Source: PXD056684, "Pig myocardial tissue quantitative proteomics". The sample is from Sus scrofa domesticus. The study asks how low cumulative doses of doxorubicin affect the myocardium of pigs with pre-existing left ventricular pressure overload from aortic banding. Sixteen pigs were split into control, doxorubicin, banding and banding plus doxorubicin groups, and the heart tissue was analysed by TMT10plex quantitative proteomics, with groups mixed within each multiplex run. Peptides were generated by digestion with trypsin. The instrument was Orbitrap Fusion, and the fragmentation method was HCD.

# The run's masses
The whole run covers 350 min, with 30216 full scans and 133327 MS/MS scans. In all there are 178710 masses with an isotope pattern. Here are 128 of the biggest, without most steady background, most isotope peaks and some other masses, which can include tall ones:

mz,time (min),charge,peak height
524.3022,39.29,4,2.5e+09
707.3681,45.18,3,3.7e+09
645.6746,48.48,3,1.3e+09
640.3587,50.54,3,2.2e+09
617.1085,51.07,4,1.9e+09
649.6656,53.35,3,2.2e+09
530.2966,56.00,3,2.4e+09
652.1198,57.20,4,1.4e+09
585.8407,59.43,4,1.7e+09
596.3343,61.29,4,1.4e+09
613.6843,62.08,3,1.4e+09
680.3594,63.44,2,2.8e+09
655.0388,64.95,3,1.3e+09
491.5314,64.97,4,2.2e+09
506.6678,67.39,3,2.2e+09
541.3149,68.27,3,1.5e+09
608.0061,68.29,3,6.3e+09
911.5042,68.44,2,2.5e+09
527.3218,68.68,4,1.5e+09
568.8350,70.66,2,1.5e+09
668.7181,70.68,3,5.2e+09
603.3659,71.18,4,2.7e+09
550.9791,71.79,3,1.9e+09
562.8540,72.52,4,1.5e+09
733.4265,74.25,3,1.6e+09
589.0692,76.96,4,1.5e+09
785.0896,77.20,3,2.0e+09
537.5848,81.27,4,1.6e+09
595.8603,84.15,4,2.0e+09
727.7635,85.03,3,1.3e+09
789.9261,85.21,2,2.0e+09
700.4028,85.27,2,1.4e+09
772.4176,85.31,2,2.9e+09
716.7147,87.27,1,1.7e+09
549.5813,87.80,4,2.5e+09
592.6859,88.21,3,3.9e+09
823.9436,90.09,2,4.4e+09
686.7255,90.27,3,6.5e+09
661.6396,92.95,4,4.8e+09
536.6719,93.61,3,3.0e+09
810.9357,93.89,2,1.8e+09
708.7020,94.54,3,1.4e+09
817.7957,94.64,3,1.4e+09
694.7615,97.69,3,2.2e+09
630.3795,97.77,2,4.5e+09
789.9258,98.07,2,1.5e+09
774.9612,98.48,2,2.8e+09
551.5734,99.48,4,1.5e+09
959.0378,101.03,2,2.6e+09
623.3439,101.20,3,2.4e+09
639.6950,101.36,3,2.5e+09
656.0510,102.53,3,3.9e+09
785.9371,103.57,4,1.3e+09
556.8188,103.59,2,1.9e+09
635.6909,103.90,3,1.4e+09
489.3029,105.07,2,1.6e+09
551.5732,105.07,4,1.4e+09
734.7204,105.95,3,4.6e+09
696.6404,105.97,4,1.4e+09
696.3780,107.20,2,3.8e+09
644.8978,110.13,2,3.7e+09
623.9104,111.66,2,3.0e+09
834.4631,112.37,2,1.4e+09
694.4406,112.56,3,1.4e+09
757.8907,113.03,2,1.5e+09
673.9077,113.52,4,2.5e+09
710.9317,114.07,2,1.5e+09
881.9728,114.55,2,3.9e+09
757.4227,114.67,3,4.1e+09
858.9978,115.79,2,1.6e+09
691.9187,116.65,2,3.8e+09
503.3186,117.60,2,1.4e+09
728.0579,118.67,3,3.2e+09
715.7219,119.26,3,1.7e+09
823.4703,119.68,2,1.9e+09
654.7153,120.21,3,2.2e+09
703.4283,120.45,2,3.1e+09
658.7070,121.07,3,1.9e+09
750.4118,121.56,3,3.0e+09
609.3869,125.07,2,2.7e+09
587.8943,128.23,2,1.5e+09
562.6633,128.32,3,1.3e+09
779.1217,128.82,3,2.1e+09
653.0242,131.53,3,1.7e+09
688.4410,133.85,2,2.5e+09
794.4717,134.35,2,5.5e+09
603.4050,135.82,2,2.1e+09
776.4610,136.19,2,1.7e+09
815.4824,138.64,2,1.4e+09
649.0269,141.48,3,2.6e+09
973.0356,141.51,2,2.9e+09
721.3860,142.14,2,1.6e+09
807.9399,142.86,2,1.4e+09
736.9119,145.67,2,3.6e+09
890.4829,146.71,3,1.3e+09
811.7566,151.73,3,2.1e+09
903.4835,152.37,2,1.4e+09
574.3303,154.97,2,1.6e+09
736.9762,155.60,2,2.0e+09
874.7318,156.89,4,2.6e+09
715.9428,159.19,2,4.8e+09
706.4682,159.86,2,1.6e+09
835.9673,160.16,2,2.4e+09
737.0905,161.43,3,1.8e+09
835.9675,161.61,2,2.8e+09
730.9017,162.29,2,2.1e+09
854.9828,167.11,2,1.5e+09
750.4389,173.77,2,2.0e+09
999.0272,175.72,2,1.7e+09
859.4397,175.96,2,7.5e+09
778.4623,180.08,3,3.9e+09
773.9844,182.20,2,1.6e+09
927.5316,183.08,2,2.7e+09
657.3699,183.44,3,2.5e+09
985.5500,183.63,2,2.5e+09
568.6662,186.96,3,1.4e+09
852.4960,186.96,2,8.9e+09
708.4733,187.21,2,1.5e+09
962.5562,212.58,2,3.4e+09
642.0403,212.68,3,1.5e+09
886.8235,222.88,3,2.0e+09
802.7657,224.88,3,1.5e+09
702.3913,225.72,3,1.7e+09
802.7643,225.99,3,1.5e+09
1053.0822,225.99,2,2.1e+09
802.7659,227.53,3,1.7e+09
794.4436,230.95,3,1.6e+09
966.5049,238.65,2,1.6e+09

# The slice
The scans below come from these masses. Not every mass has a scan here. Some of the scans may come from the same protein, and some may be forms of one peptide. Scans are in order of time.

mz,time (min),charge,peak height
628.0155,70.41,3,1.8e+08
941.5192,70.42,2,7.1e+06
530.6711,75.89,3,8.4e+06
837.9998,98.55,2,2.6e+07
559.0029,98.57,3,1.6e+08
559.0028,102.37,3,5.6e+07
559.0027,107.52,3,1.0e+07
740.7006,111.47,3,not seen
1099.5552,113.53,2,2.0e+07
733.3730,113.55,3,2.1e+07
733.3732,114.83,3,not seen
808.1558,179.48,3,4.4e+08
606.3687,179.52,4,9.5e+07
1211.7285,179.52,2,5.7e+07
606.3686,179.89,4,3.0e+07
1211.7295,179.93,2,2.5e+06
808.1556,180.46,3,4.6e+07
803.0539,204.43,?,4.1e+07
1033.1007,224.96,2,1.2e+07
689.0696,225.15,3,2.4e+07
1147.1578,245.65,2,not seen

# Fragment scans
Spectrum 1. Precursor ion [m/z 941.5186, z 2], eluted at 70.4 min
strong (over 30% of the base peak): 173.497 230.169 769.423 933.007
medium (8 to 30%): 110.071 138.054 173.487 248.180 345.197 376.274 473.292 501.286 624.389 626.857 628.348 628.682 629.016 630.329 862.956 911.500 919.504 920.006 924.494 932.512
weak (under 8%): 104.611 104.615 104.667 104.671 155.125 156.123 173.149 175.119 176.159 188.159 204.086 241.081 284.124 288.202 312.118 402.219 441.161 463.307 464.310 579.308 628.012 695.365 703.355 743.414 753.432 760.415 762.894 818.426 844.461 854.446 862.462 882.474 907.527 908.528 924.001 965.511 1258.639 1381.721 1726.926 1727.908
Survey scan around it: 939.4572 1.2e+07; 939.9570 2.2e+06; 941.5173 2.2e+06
Call: [TMT6plex]-DGVELTREETFK[TMT6plex]
Posterior probability: 99%
Source protein: Myosin-binding protein C, cardiac-type (A0A8D0S2S8)
Ions assigned: 376.274 (y1) | 624.389 (y3) | 753.432 (y4) | 882.474 (y5) | 626.857 (y8²⁺) | 769.423 (y11²⁺) | 345.197 (b1) | 402.219 (b2) | 501.286 (b3) | 630.329 (b4) | 743.414 (b5) | 844.461 (b6) | 1258.639 (b9) | 760.415 (y11-H2O²⁺) | 473.292 (a3) | 932.512 (precursor-H2O²⁺) | 933.007 (precursor-NH3²⁺) | 230.169 (whole tag)

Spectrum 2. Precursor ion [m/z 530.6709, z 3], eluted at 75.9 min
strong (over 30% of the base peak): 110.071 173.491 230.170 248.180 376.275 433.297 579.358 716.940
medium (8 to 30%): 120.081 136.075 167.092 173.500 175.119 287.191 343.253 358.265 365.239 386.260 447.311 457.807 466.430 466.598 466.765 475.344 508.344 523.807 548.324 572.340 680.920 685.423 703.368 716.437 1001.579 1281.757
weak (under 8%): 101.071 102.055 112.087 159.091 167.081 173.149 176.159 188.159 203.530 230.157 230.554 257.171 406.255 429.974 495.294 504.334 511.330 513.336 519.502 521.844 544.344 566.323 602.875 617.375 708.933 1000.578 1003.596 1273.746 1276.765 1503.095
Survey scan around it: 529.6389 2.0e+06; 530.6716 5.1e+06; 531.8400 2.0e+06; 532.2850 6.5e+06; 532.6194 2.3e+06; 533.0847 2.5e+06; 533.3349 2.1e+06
Call: [TMT6plex]-GVWLK[TMT6plex]N[Deamidated]GK[TMT6plex]
Posterior probability: 99%
Source protein: Myosin-binding protein C, cardiac-type (A0A8D0S2S8)
Ions assigned: 376.275 (y1) | 433.297 (y2) | 548.324 (y3) | 602.875 (y6²⁺) | 287.191 (b1) | 386.260 (b2) | 572.340 (b3) | 685.423 (b4) | 521.844 (b5²⁺) | 579.358 (b6²⁺) | 513.336 (b5-NH3²⁺) | 358.265 (a2) | 544.344 (a3) | 159.091 (imm. W) | 230.170 (whole tag)

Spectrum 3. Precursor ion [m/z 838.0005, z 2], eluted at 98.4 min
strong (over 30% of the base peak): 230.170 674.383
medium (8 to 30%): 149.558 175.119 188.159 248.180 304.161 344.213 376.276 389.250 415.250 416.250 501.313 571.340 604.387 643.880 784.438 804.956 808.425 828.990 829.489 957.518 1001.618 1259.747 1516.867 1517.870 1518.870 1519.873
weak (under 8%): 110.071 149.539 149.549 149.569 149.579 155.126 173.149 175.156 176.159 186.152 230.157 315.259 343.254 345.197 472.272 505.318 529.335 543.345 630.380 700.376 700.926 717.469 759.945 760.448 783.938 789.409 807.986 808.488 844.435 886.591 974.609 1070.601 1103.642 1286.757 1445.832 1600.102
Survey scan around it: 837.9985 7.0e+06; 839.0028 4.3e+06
Call: [TMT6plex]-WLK[TMT6plex]DGVELTR
Posterior probability: 99%
Source protein: Myosin-binding protein C, cardiac-type (A0A8D0S2S8)
Ions assigned: 175.119 (y1) | 389.250 (y3) | 674.383 (y6) | 789.409 (y7) | 1259.747 (y9) | 630.380 (y9²⁺) | 416.250 (b1) | 529.335 (b2) | 886.591 (b3) | 1001.618 (b4) | 1286.757 (b7) | 643.880 (b7²⁺) | 828.990 (precursor-H2O²⁺) | 829.489 (precursor-NH3²⁺) | 230.170 (whole tag)
Looks chimeric with: [TMT6plex]-NAGVEGSLIVEK[TMT6plex], charge 2, m/z 837.49; its peaks: 376.276 (y1) | 415.250 (b2) | 472.272 (b3) | 505.318 (y2) | 571.340 (b4) | 604.387 (y3) | 717.469 (y4) | 844.435 (b7) | 957.518 (b8) | 974.609 (y7) | 1070.601 (b9)

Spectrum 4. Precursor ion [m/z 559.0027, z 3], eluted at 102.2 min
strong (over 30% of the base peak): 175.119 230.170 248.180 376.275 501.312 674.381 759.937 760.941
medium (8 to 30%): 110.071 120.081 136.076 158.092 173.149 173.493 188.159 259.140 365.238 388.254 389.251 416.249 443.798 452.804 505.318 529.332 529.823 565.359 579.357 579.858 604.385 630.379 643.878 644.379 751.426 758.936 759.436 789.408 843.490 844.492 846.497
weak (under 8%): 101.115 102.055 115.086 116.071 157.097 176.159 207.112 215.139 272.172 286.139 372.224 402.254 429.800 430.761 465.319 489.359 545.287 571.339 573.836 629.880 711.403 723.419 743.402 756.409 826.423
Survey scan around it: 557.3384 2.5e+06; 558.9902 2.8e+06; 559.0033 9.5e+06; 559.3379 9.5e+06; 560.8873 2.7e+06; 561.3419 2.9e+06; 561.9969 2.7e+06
Same neutral mass as scan 3, at another charge, but 4 min later. The peaks in common include that scan's b1, b2, b7²⁺, y1, y3, y6, y7 and y9²⁺.
Call: [TMT6plex]-WLK[TMT6plex]DGVELTR
Posterior probability: 99%
Source protein: Myosin-binding protein C, cardiac-type (A0A8D0S2S8)
Ions assigned: 175.119 (y1) | 389.251 (y3) | 674.381 (y6) | 789.408 (y7) | 573.836 (y8²⁺) | 630.379 (y9²⁺) | 416.249 (b1) | 529.332 (b2) | 443.798 (b3²⁺) | 501.312 (b4²⁺) | 529.823 (b5²⁺) | 579.357 (b6²⁺) | 643.878 (b7²⁺) | 158.092 (y1-NH3) | 259.140 (y2-NH3) | 372.224 (y3-NH3) | 388.254 (a1) | 286.139 (internal GVE) | 102.055 (imm. E) | 230.170 (whole tag) | 579.858 (b6²⁺ iso1) | 644.379 (b7²⁺ iso1)

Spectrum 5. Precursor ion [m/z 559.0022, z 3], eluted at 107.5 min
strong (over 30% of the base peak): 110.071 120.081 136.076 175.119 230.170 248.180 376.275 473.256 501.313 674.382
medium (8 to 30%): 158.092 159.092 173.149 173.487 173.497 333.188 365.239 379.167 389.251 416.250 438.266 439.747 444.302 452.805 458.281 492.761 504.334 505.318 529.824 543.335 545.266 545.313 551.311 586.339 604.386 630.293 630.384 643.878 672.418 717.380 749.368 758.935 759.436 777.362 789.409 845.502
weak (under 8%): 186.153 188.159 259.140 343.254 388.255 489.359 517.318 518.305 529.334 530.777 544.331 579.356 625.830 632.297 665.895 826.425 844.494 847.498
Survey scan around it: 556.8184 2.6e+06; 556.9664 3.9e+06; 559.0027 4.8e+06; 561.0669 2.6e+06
Same precursor as scan 4, but 5 min later. Shared peaks include scan 4's b5²⁺, b6²⁺, b7²⁺, y1, y3, y6, y7 and y9²⁺.
Call: [TMT6plex]-WLK[TMT6plex]DGVELTR
Posterior probability: 99%
Source protein: Myosin-binding protein C, cardiac-type (A0A8D0S2S8)
Ions assigned: 175.119 (y1) | 389.251 (y3) | 674.382 (y6) | 789.409 (y7) | 630.384 (y9²⁺) | 416.250 (b1) | 529.334 (b2) | 501.313 (b4²⁺) | 529.824 (b5²⁺) | 579.356 (b6²⁺) | 643.878 (b7²⁺) | 158.092 (y1-NH3) | 259.140 (y2-NH3) | 388.255 (a1) | 159.092 (imm. W) | 230.170 (whole tag)

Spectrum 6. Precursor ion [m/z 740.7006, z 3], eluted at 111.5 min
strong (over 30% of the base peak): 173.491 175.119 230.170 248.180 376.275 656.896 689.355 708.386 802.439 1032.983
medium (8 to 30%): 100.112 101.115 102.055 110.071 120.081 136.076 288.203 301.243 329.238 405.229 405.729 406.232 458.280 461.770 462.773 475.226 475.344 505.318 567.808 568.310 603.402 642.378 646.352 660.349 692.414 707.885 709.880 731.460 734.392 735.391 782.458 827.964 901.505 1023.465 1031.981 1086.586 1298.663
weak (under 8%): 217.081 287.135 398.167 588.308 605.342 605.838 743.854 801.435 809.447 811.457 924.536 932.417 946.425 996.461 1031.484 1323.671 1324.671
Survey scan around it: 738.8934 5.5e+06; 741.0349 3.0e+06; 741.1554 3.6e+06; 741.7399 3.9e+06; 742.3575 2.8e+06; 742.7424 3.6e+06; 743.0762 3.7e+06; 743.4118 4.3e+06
Call: [TMT6plex]-VEFEC[Carbamidomethyl]EVSEEGAQVK[TMT6plex] + a sodium ion in place of a proton (+21.982 Da) (site open)
Posterior probability: 90%
Source protein: Myosin-binding protein C, cardiac-type (A0A8D0S2S8)
Ions assigned: 376.275 (y1) | 475.344 (y2) | 603.402 (y3) | 731.460 (y5) | 743.854 (y11²⁺) | 946.425 (y14²⁺) | 329.238 (b1) | 458.280 (b2) | 734.392 (b4) | 1023.465 (b6) | 301.243 (a1) | 102.055 (imm. E) | 120.081 (imm. F) | 230.170 (whole tag)

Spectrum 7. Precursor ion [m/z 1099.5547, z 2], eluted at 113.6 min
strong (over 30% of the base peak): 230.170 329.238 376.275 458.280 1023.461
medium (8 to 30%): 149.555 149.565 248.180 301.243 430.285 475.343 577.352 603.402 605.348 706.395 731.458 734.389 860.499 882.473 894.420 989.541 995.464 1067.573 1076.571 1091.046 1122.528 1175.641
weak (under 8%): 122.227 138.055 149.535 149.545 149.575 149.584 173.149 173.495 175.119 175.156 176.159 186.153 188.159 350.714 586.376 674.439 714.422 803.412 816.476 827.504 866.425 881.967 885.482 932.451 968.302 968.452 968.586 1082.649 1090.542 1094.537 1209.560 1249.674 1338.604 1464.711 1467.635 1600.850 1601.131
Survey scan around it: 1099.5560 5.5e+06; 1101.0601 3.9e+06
Against scan 6, this peptide measures about 21.99 Da lighter. Shared peaks include that scan's b1, b2, b4, b6, y1, y2, y3 and y5.
Call: [TMT6plex]-VEFEC[Carbamidomethyl]EVSEEGAQVK[TMT6plex]
Posterior probability: 99%
Source protein: Myosin-binding protein C, cardiac-type (A0A8D0S2S8)
Ions assigned: 376.275 (y1) | 475.343 (y2) | 603.402 (y3) | 674.439 (y4) | 731.458 (y5) | 860.499 (y6) | 989.541 (y7) | 1076.571 (y8) | 1175.641 (y9) | 1464.711 (y11) | 329.238 (b1) | 458.280 (b2) | 605.348 (b3) | 734.389 (b4) | 894.420 (b5) | 1023.461 (b6) | 1122.528 (b7) | 1209.560 (b8) | 1338.604 (b9) | 1467.635 (b10) | 586.376 (y3-NH3) | 301.243 (a1) | 430.285 (a2) | 577.352 (a3) | 706.395 (a4) | 866.425 (a5) | 995.464 (a6) | 1094.537 (a7) | 1090.542 (precursor-H2O²⁺) | 1091.046 (precursor-NH3²⁺) | 230.170 (whole tag)

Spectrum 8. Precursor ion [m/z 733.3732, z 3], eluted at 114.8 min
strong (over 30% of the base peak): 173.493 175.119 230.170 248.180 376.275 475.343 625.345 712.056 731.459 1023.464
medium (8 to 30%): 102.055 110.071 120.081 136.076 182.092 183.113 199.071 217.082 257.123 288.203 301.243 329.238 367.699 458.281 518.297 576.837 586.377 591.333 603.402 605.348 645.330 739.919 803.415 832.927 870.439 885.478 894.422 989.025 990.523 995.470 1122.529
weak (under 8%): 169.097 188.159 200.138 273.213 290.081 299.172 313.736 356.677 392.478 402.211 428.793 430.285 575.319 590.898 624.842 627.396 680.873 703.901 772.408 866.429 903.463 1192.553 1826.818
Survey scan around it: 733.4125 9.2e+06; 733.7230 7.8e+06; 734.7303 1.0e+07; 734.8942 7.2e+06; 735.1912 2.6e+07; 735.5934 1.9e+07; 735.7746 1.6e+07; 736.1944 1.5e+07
The same neutral mass as scan 7, in a different charge state. Shared peaks include that scan's b3, b5, b6, b7, y1, y2, y3 and y5.
Call: [TMT6plex]-VEFEC[Carbamidomethyl]EVSEEGAQVK[TMT6plex]
Posterior probability: 99%
Source protein: Myosin-binding protein C, cardiac-type (A0A8D0S2S8)
Ions assigned: 376.275 (y1) | 475.343 (y2) | 603.402 (y3) | 731.459 (y5) | 329.238 (b1) | 458.281 (b2) | 605.348 (b3) | 894.422 (b5) | 1023.464 (b6) | 1122.529 (b7) | 586.377 (y3-NH3) | 301.243 (a1) | 430.285 (a2) | 866.429 (a5) | 995.470 (a6) | 257.123 (internal GAQ) | 299.172 (internal AQV) | 102.055 (imm. E) | 120.081 (imm. F) | 230.170 (whole tag)

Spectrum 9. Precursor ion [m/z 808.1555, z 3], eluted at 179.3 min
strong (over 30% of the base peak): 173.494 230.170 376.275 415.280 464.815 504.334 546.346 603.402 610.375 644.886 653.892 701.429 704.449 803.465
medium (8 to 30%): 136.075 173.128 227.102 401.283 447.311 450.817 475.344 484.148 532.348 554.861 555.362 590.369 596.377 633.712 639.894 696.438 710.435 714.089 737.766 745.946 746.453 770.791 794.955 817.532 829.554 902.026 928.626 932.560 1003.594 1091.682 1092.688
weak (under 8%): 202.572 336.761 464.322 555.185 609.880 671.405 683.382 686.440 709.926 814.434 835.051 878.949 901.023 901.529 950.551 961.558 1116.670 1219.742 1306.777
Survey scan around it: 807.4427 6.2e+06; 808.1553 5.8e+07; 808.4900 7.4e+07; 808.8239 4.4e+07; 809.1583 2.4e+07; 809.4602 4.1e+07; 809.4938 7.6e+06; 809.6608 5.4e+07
Call: [TMT6plex]-K[TMT6plex]LEVYQSIADLTVGAK[TMT6plex]
Posterior probability: 99%
Source protein: Myosin-binding protein C, cardiac-type (A0A8D0S2S8)
Ions assigned: 376.275 (y1) | 447.311 (y2) | 504.334 (y3) | 603.402 (y4) | 704.449 (y5) | 817.532 (y6) | 932.560 (y7) | 1003.594 (y8) | 829.554 (b3) | 415.280 (b3²⁺) | 928.626 (b4) | 464.815 (b4²⁺) | 1091.682 (b5) | 546.346 (b5²⁺) | 1219.742 (b6) | 610.375 (b6²⁺) | 1306.777 (b7) | 653.892 (b7²⁺) | 710.435 (b8²⁺) | 745.946 (b9²⁺) | 803.465 (b10²⁺) | 686.440 (y5-H2O) | 644.886 (b7-H2O²⁺) | 701.429 (b8-H2O²⁺) | 794.955 (b10-NH3²⁺) | 901.529 (b12-H2O²⁺) | 902.026 (b12-NH3²⁺) | 136.075 (imm. Y) | 230.170 (whole tag) | 746.453 (b9²⁺ iso1) | 1092.688 (b5 iso1)

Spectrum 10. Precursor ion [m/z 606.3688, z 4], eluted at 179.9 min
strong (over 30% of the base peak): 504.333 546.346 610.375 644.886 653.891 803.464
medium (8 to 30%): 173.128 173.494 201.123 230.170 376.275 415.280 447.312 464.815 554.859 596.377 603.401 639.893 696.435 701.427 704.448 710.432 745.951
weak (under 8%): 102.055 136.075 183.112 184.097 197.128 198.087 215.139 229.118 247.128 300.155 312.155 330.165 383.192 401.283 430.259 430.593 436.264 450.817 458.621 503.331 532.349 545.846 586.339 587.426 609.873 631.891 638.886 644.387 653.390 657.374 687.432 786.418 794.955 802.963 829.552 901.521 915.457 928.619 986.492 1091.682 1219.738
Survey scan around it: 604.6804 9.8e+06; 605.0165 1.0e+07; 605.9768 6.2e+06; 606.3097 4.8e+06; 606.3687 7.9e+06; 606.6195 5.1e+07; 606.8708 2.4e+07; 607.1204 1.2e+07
The same neutral mass as scan 9, in a different charge state. Shared peaks include scan 9's b8²⁺, b9²⁺, b10²⁺, y1, y2, y3, y4 and y5.
Call: [TMT6plex]-K[TMT6plex]LEVYQSIADLTVGAK[TMT6plex]
Posterior probability: 99%
Source protein: Myosin-binding protein C, cardiac-type (A0A8D0S2S8)
Ions assigned: 376.275 (y1) | 447.312 (y2) | 504.333 (y3) | 603.401 (y4) | 704.448 (y5) | 587.426 (b1) | 829.552 (b3) | 415.280 (b3²⁺) | 928.619 (b4) | 464.815 (b4²⁺) | 1091.682 (b5) | 546.346 (b5²⁺) | 1219.738 (b6) | 610.375 (b6²⁺) | 653.891 (b7²⁺) | 710.432 (b8²⁺) | 745.951 (b9²⁺) | 803.464 (b10²⁺) | 644.886 (b7-H2O²⁺) | 701.427 (b8-H2O²⁺) | 794.955 (b10-NH3²⁺) | 901.521 (b12-H2O²⁺) | 173.128 (internal SI-CO) | 183.112 (internal SI-H2O) | 197.128 (internal LT-H2O) | 201.123 (internal SI) | 215.139 (internal LT) | 229.118 (internal EV) | 300.155 (internal IAD) | 312.155 (internal DLT-H2O) | 330.165 (internal DLT) | 102.055 (imm. E) | 136.075 (imm. Y) | 230.170 (whole tag)

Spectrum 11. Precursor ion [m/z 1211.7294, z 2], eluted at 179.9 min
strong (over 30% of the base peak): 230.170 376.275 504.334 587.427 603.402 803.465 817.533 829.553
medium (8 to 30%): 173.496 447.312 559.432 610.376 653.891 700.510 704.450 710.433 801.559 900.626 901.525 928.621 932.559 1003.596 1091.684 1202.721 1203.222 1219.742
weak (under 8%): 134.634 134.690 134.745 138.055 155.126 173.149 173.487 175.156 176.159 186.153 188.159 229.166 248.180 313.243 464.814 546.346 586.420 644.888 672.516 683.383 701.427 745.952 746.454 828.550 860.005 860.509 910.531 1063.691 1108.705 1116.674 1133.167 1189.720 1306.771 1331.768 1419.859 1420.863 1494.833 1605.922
The same neutral mass as scan 9, at another charge. Shared peaks include that scan's y1, y2, y3, y4, y5, y6, y7 and y8.
Call: [TMT6plex]-K[TMT6plex]LEVYQSIADLTVGAK[TMT6plex]
Posterior probability: 99%
Source protein: Myosin-binding protein C, cardiac-type (A0A8D0S2S8)
Ions assigned: 376.275 (y1) | 447.312 (y2) | 504.334 (y3) | 603.402 (y4) | 704.450 (y5) | 817.533 (y6) | 932.559 (y7) | 1003.596 (y8) | 1116.674 (y9) | 1331.768 (y11) | 1494.833 (y12) | 587.427 (b1) | 700.510 (b2) | 829.553 (b3) | 928.621 (b4) | 1091.684 (b5) | 1219.742 (b6) | 1306.771 (b7) | 1419.859 (b8) | 710.433 (b8²⁺) | 745.952 (b9²⁺) | 1605.922 (b10) | 803.465 (b10²⁺) | 860.005 (b11²⁺) | 910.531 (b12²⁺) | 701.427 (b8-H2O²⁺) | 901.525 (b12-H2O²⁺) | 559.432 (a1) | 672.516 (a2) | 801.559 (a3) | 900.626 (a4) | 1063.691 (a5) | 1202.721 (precursor-H2O²⁺) | 1203.222 (precursor-NH3²⁺) | 230.170 (whole tag) | 746.454 (b9²⁺ iso1) | 860.509 (b11²⁺ iso1) | 1420.863 (b8 iso1)

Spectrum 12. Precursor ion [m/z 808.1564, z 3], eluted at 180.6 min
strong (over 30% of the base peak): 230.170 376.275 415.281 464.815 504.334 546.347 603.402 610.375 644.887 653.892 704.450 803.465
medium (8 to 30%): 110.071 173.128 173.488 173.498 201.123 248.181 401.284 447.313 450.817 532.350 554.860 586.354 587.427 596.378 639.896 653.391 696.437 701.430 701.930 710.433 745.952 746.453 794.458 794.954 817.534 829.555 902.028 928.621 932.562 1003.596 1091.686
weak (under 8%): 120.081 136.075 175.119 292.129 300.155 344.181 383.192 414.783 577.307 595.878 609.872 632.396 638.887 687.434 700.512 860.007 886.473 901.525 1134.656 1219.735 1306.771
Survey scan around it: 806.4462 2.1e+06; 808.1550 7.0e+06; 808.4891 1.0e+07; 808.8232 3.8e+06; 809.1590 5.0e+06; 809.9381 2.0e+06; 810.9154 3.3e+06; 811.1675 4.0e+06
The same neutral mass as scan 10, in a different charge state. The peaks in common include scan 10's b8²⁺, b9²⁺, b10²⁺, y1, y2, y3, y4 and y5.
Call: [TMT6plex]-K[TMT6plex]LEVYQSIADLTVGAK[TMT6plex]
Posterior probability: 99%
Source protein: Myosin-binding protein C, cardiac-type (A0A8D0S2S8)
Ions assigned: 376.275 (y1) | 447.313 (y2) | 504.334 (y3) | 603.402 (y4) | 704.450 (y5) | 817.534 (y6) | 932.562 (y7) | 1003.596 (y8) | 587.427 (b1) | 700.512 (b2) | 829.555 (b3) | 415.281 (b3²⁺) | 928.621 (b4) | 464.815 (b4²⁺) | 1091.686 (b5) | 546.347 (b5²⁺) | 1219.735 (b6) | 610.375 (b6²⁺) | 1306.771 (b7) | 653.892 (b7²⁺) | 710.433 (b8²⁺) | 745.952 (b9²⁺) | 803.465 (b10²⁺) | 860.007 (b11²⁺) | 644.887 (b7-H2O²⁺) | 701.430 (b8-H2O²⁺) | 794.458 (b10-H2O²⁺) | 794.954 (b10-NH3²⁺) | 901.525 (b12-H2O²⁺) | 173.128 (internal SI-CO) | 201.123 (internal SI) | 292.129 (internal YQ) | 300.155 (internal IAD) | 136.075 (imm. Y) | 230.170 (whole tag) | 701.930 (b8-H2O²⁺ iso1) | 746.453 (b9²⁺ iso1) | 902.028 (b12-H2O²⁺ iso1)

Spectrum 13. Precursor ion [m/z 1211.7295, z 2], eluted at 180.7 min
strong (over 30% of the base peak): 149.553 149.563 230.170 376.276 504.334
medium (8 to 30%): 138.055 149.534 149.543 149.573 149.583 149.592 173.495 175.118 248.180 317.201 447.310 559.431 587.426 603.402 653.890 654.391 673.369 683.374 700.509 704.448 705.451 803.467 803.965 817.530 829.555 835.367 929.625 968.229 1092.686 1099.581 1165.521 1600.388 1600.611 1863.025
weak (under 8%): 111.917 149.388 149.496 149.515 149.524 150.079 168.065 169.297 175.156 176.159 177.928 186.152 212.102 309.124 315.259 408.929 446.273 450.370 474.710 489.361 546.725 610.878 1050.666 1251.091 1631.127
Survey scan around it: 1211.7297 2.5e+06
The same precursor as scan 11. Shared peaks include scan 11's b3, b10²⁺, y1, y2, y3, y4, y5 and y6.
Call: [TMT6plex]-K[TMT6plex]LEVYQSIADLTVGAK[TMT6plex]
Posterior probability: 99%
Source protein: Myosin-binding protein C, cardiac-type (A0A8D0S2S8)
Ions assigned: 376.276 (y1) | 447.310 (y2) | 504.334 (y3) | 603.402 (y4) | 704.448 (y5) | 817.530 (y6) | 587.426 (b1) | 700.509 (b2) | 829.555 (b3) | 803.467 (b10²⁺) | 559.431 (a1) | 230.170 (whole tag) | 803.965 (b10²⁺ iso1)

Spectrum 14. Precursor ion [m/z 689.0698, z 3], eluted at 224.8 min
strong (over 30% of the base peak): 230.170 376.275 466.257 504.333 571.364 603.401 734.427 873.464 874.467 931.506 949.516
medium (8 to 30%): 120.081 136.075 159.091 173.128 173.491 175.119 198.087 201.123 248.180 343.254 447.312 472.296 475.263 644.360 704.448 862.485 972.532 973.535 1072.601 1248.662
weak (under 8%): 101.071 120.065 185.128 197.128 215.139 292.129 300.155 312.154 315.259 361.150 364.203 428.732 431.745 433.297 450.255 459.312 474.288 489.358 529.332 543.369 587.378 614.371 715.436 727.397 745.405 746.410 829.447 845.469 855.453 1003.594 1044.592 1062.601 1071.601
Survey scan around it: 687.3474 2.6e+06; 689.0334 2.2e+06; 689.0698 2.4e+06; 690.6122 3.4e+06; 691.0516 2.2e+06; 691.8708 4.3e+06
Relative to scan 11, the neutral mass is about 357.26 Da lighter. Recurring here: scan 11's y1, y2, y3, y4, y5 and y8. Moved by the same mass: that scan's b2 to 343.254 (b1 here), b3 to 472.296 (b2 here), b4 to 571.364 (b3 here), b5 to 734.427 (b4 here), b6 to 862.485 (b5 here).
Call: [TMT6plex]-LEVYQSIADLTVGAK[TMT6plex]
Posterior probability: 99%
Source protein: Myosin-binding protein C, cardiac-type (A0A8D0S2S8)
Ions assigned: 376.275 (y1) | 447.312 (y2) | 504.333 (y3) | 603.401 (y4) | 704.448 (y5) | 1003.594 (y8) | 343.254 (b1) | 472.296 (b2) | 571.364 (b3) | 734.427 (b4) | 862.485 (b5) | 949.516 (b6) | 1062.601 (b7) | 1248.662 (b9) | 931.506 (b6-H2O) | 1044.592 (b7-H2O) | 315.259 (a1) | 543.369 (a3) | 173.128 (internal SI-CO) | 185.128 (internal IA) | 197.128 (internal LT-H2O) | 201.123 (internal SI) | 215.139 (internal LT) | 292.129 (internal YQ) | 300.155 (internal IAD) | 101.071 (imm. Q) | 136.075 (imm. Y) | 230.170 (whole tag)

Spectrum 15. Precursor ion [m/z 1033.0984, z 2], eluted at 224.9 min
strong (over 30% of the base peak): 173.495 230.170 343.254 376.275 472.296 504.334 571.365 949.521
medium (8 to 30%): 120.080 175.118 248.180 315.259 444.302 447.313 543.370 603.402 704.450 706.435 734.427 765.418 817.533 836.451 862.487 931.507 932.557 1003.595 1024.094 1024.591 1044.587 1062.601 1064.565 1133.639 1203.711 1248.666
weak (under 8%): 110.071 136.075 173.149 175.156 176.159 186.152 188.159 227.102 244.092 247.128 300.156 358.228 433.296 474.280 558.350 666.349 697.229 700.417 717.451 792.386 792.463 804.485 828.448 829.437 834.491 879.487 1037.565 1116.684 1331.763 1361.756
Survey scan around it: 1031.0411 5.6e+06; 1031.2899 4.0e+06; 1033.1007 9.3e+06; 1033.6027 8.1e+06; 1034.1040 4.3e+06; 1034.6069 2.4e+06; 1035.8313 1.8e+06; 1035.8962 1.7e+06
Same neutral mass as scan 14, in a different charge state and at about the same time. The peaks in common include that scan's b7, b9, y1, y2, y3, y4, y5 and y8.
Call: [TMT6plex]-LEVYQSIADLTVGAK[TMT6plex]
Posterior probability: 99%
Source protein: Myosin-binding protein C, cardiac-type (A0A8D0S2S8)
Ions assigned: 376.275 (y1) | 447.313 (y2) | 504.334 (y3) | 603.402 (y4) | 704.450 (y5) | 817.533 (y6) | 932.557 (y7) | 1003.595 (y8) | 1116.684 (y9) | 1203.711 (y10) | 1331.763 (y11) | 343.254 (b1) | 472.296 (b2) | 571.365 (b3) | 734.427 (b4) | 862.487 (b5) | 949.521 (b6) | 1062.601 (b7) | 1133.639 (b8) | 1248.666 (b9) | 1361.756 (b10) | 931.507 (b6-H2O) | 1044.587 (b7-H2O) | 315.259 (a1) | 444.302 (a2) | 543.370 (a3) | 706.435 (a4) | 834.491 (a5) | 1024.094 (precursor-H2O²⁺) | 1024.591 (precursor-NH3²⁺) | 300.156 (internal IAD) | 136.075 (imm. Y) | 230.170 (whole tag)

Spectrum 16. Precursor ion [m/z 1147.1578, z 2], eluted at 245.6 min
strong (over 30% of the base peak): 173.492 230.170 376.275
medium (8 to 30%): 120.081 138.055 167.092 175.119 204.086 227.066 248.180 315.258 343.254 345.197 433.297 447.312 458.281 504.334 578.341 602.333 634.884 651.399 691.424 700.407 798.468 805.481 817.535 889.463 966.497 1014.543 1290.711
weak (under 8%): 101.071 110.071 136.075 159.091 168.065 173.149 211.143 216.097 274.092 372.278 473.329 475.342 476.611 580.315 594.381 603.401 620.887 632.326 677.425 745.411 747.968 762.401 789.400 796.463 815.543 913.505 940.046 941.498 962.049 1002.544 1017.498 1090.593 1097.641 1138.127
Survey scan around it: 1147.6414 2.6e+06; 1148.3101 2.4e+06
Compared with scan 11, the neutral mass is about 129.14 Da lighter. Recurring here: scan 11's y1, y2, y3, y4 and y6. Shifted by that mass: scan 11's b1 to 458.281, b3 to 700.407, b6 to 1090.593, b8 to 1290.711.
Call: [TMT6plex]-K[Succinyl]LEVYQSIADLTVGAK[TMT6plex]
Posterior probability: 90%
Source protein: Myosin-binding protein C, cardiac-type (A0A8D0S2S8)
Ions assigned: 376.275 (y1) | 447.312 (y2) | 504.334 (y3) | 603.401 (y4) | 817.535 (y6) | 458.281 (b1) | 700.407 (b3) | 1090.593 (b6) | 1290.711 (b8) | 101.071 (imm. Q) | 136.075 (imm. Y) | 230.170 (whole tag)

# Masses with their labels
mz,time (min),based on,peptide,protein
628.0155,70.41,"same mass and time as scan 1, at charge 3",[TMT6plex]-DGVELTREETFK[TMT6plex],"Myosin-binding protein C, cardiac-type (A0A8D0S2S8)"
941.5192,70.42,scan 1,[TMT6plex]-DGVELTREETFK[TMT6plex],"Myosin-binding protein C, cardiac-type (A0A8D0S2S8)"
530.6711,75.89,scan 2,[TMT6plex]-GVWLK[TMT6plex]N[Deamidated]GK[TMT6plex],"Myosin-binding protein C, cardiac-type (A0A8D0S2S8)"
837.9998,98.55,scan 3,[TMT6plex]-WLK[TMT6plex]DGVELTR,"Myosin-binding protein C, cardiac-type (A0A8D0S2S8)"
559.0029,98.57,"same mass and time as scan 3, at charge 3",[TMT6plex]-WLK[TMT6plex]DGVELTR,"Myosin-binding protein C, cardiac-type (A0A8D0S2S8)"
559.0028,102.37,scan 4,[TMT6plex]-WLK[TMT6plex]DGVELTR,"Myosin-binding protein C, cardiac-type (A0A8D0S2S8)"
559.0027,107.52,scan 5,[TMT6plex]-WLK[TMT6plex]DGVELTR,"Myosin-binding protein C, cardiac-type (A0A8D0S2S8)"
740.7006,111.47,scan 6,[TMT6plex]-VEFEC[Carbamidomethyl]EVSEEGAQVK[TMT6plex] with a sodium ion in place of a proton (+21.982 Da); the site is not settled,"Myosin-binding protein C, cardiac-type (A0A8D0S2S8)"
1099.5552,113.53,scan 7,[TMT6plex]-VEFEC[Carbamidomethyl]EVSEEGAQVK[TMT6plex],"Myosin-binding protein C, cardiac-type (A0A8D0S2S8)"
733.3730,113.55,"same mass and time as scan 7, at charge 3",[TMT6plex]-VEFEC[Carbamidomethyl]EVSEEGAQVK[TMT6plex],"Myosin-binding protein C, cardiac-type (A0A8D0S2S8)"
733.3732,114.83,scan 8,[TMT6plex]-VEFEC[Carbamidomethyl]EVSEEGAQVK[TMT6plex],"Myosin-binding protein C, cardiac-type (A0A8D0S2S8)"
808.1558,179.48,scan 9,[TMT6plex]-K[TMT6plex]LEVYQSIADLTVGAK[TMT6plex],"Myosin-binding protein C, cardiac-type (A0A8D0S2S8)"
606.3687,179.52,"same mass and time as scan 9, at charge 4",[TMT6plex]-K[TMT6plex]LEVYQSIADLTVGAK[TMT6plex],"Myosin-binding protein C, cardiac-type (A0A8D0S2S8)"
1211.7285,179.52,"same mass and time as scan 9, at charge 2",[TMT6plex]-K[TMT6plex]LEVYQSIADLTVGAK[TMT6plex],"Myosin-binding protein C, cardiac-type (A0A8D0S2S8)"
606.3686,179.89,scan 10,[TMT6plex]-K[TMT6plex]LEVYQSIADLTVGAK[TMT6plex],"Myosin-binding protein C, cardiac-type (A0A8D0S2S8)"
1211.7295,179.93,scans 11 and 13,[TMT6plex]-K[TMT6plex]LEVYQSIADLTVGAK[TMT6plex],"Myosin-binding protein C, cardiac-type (A0A8D0S2S8)"
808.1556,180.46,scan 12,[TMT6plex]-K[TMT6plex]LEVYQSIADLTVGAK[TMT6plex],"Myosin-binding protein C, cardiac-type (A0A8D0S2S8)"
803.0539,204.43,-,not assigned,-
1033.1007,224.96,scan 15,[TMT6plex]-LEVYQSIADLTVGAK[TMT6plex],"Myosin-binding protein C, cardiac-type (A0A8D0S2S8)"
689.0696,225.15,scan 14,[TMT6plex]-LEVYQSIADLTVGAK[TMT6plex],"Myosin-binding protein C, cardiac-type (A0A8D0S2S8)"
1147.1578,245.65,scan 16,[TMT6plex]-K[Succinyl]LEVYQSIADLTVGAK[TMT6plex],"Myosin-binding protein C, cardiac-type (A0A8D0S2S8)"

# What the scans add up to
- Scans 1, 2, 3, 4, 5, 6, 7, 8, 9, 10, 11, 12, 13, 14, 15 and 16: 6 peptides of Myosin-binding protein C, cardiac-type (A0A8D0S2S8). These scans cover residues 469-498, 542-557 and 573-580 of its 1274 residues.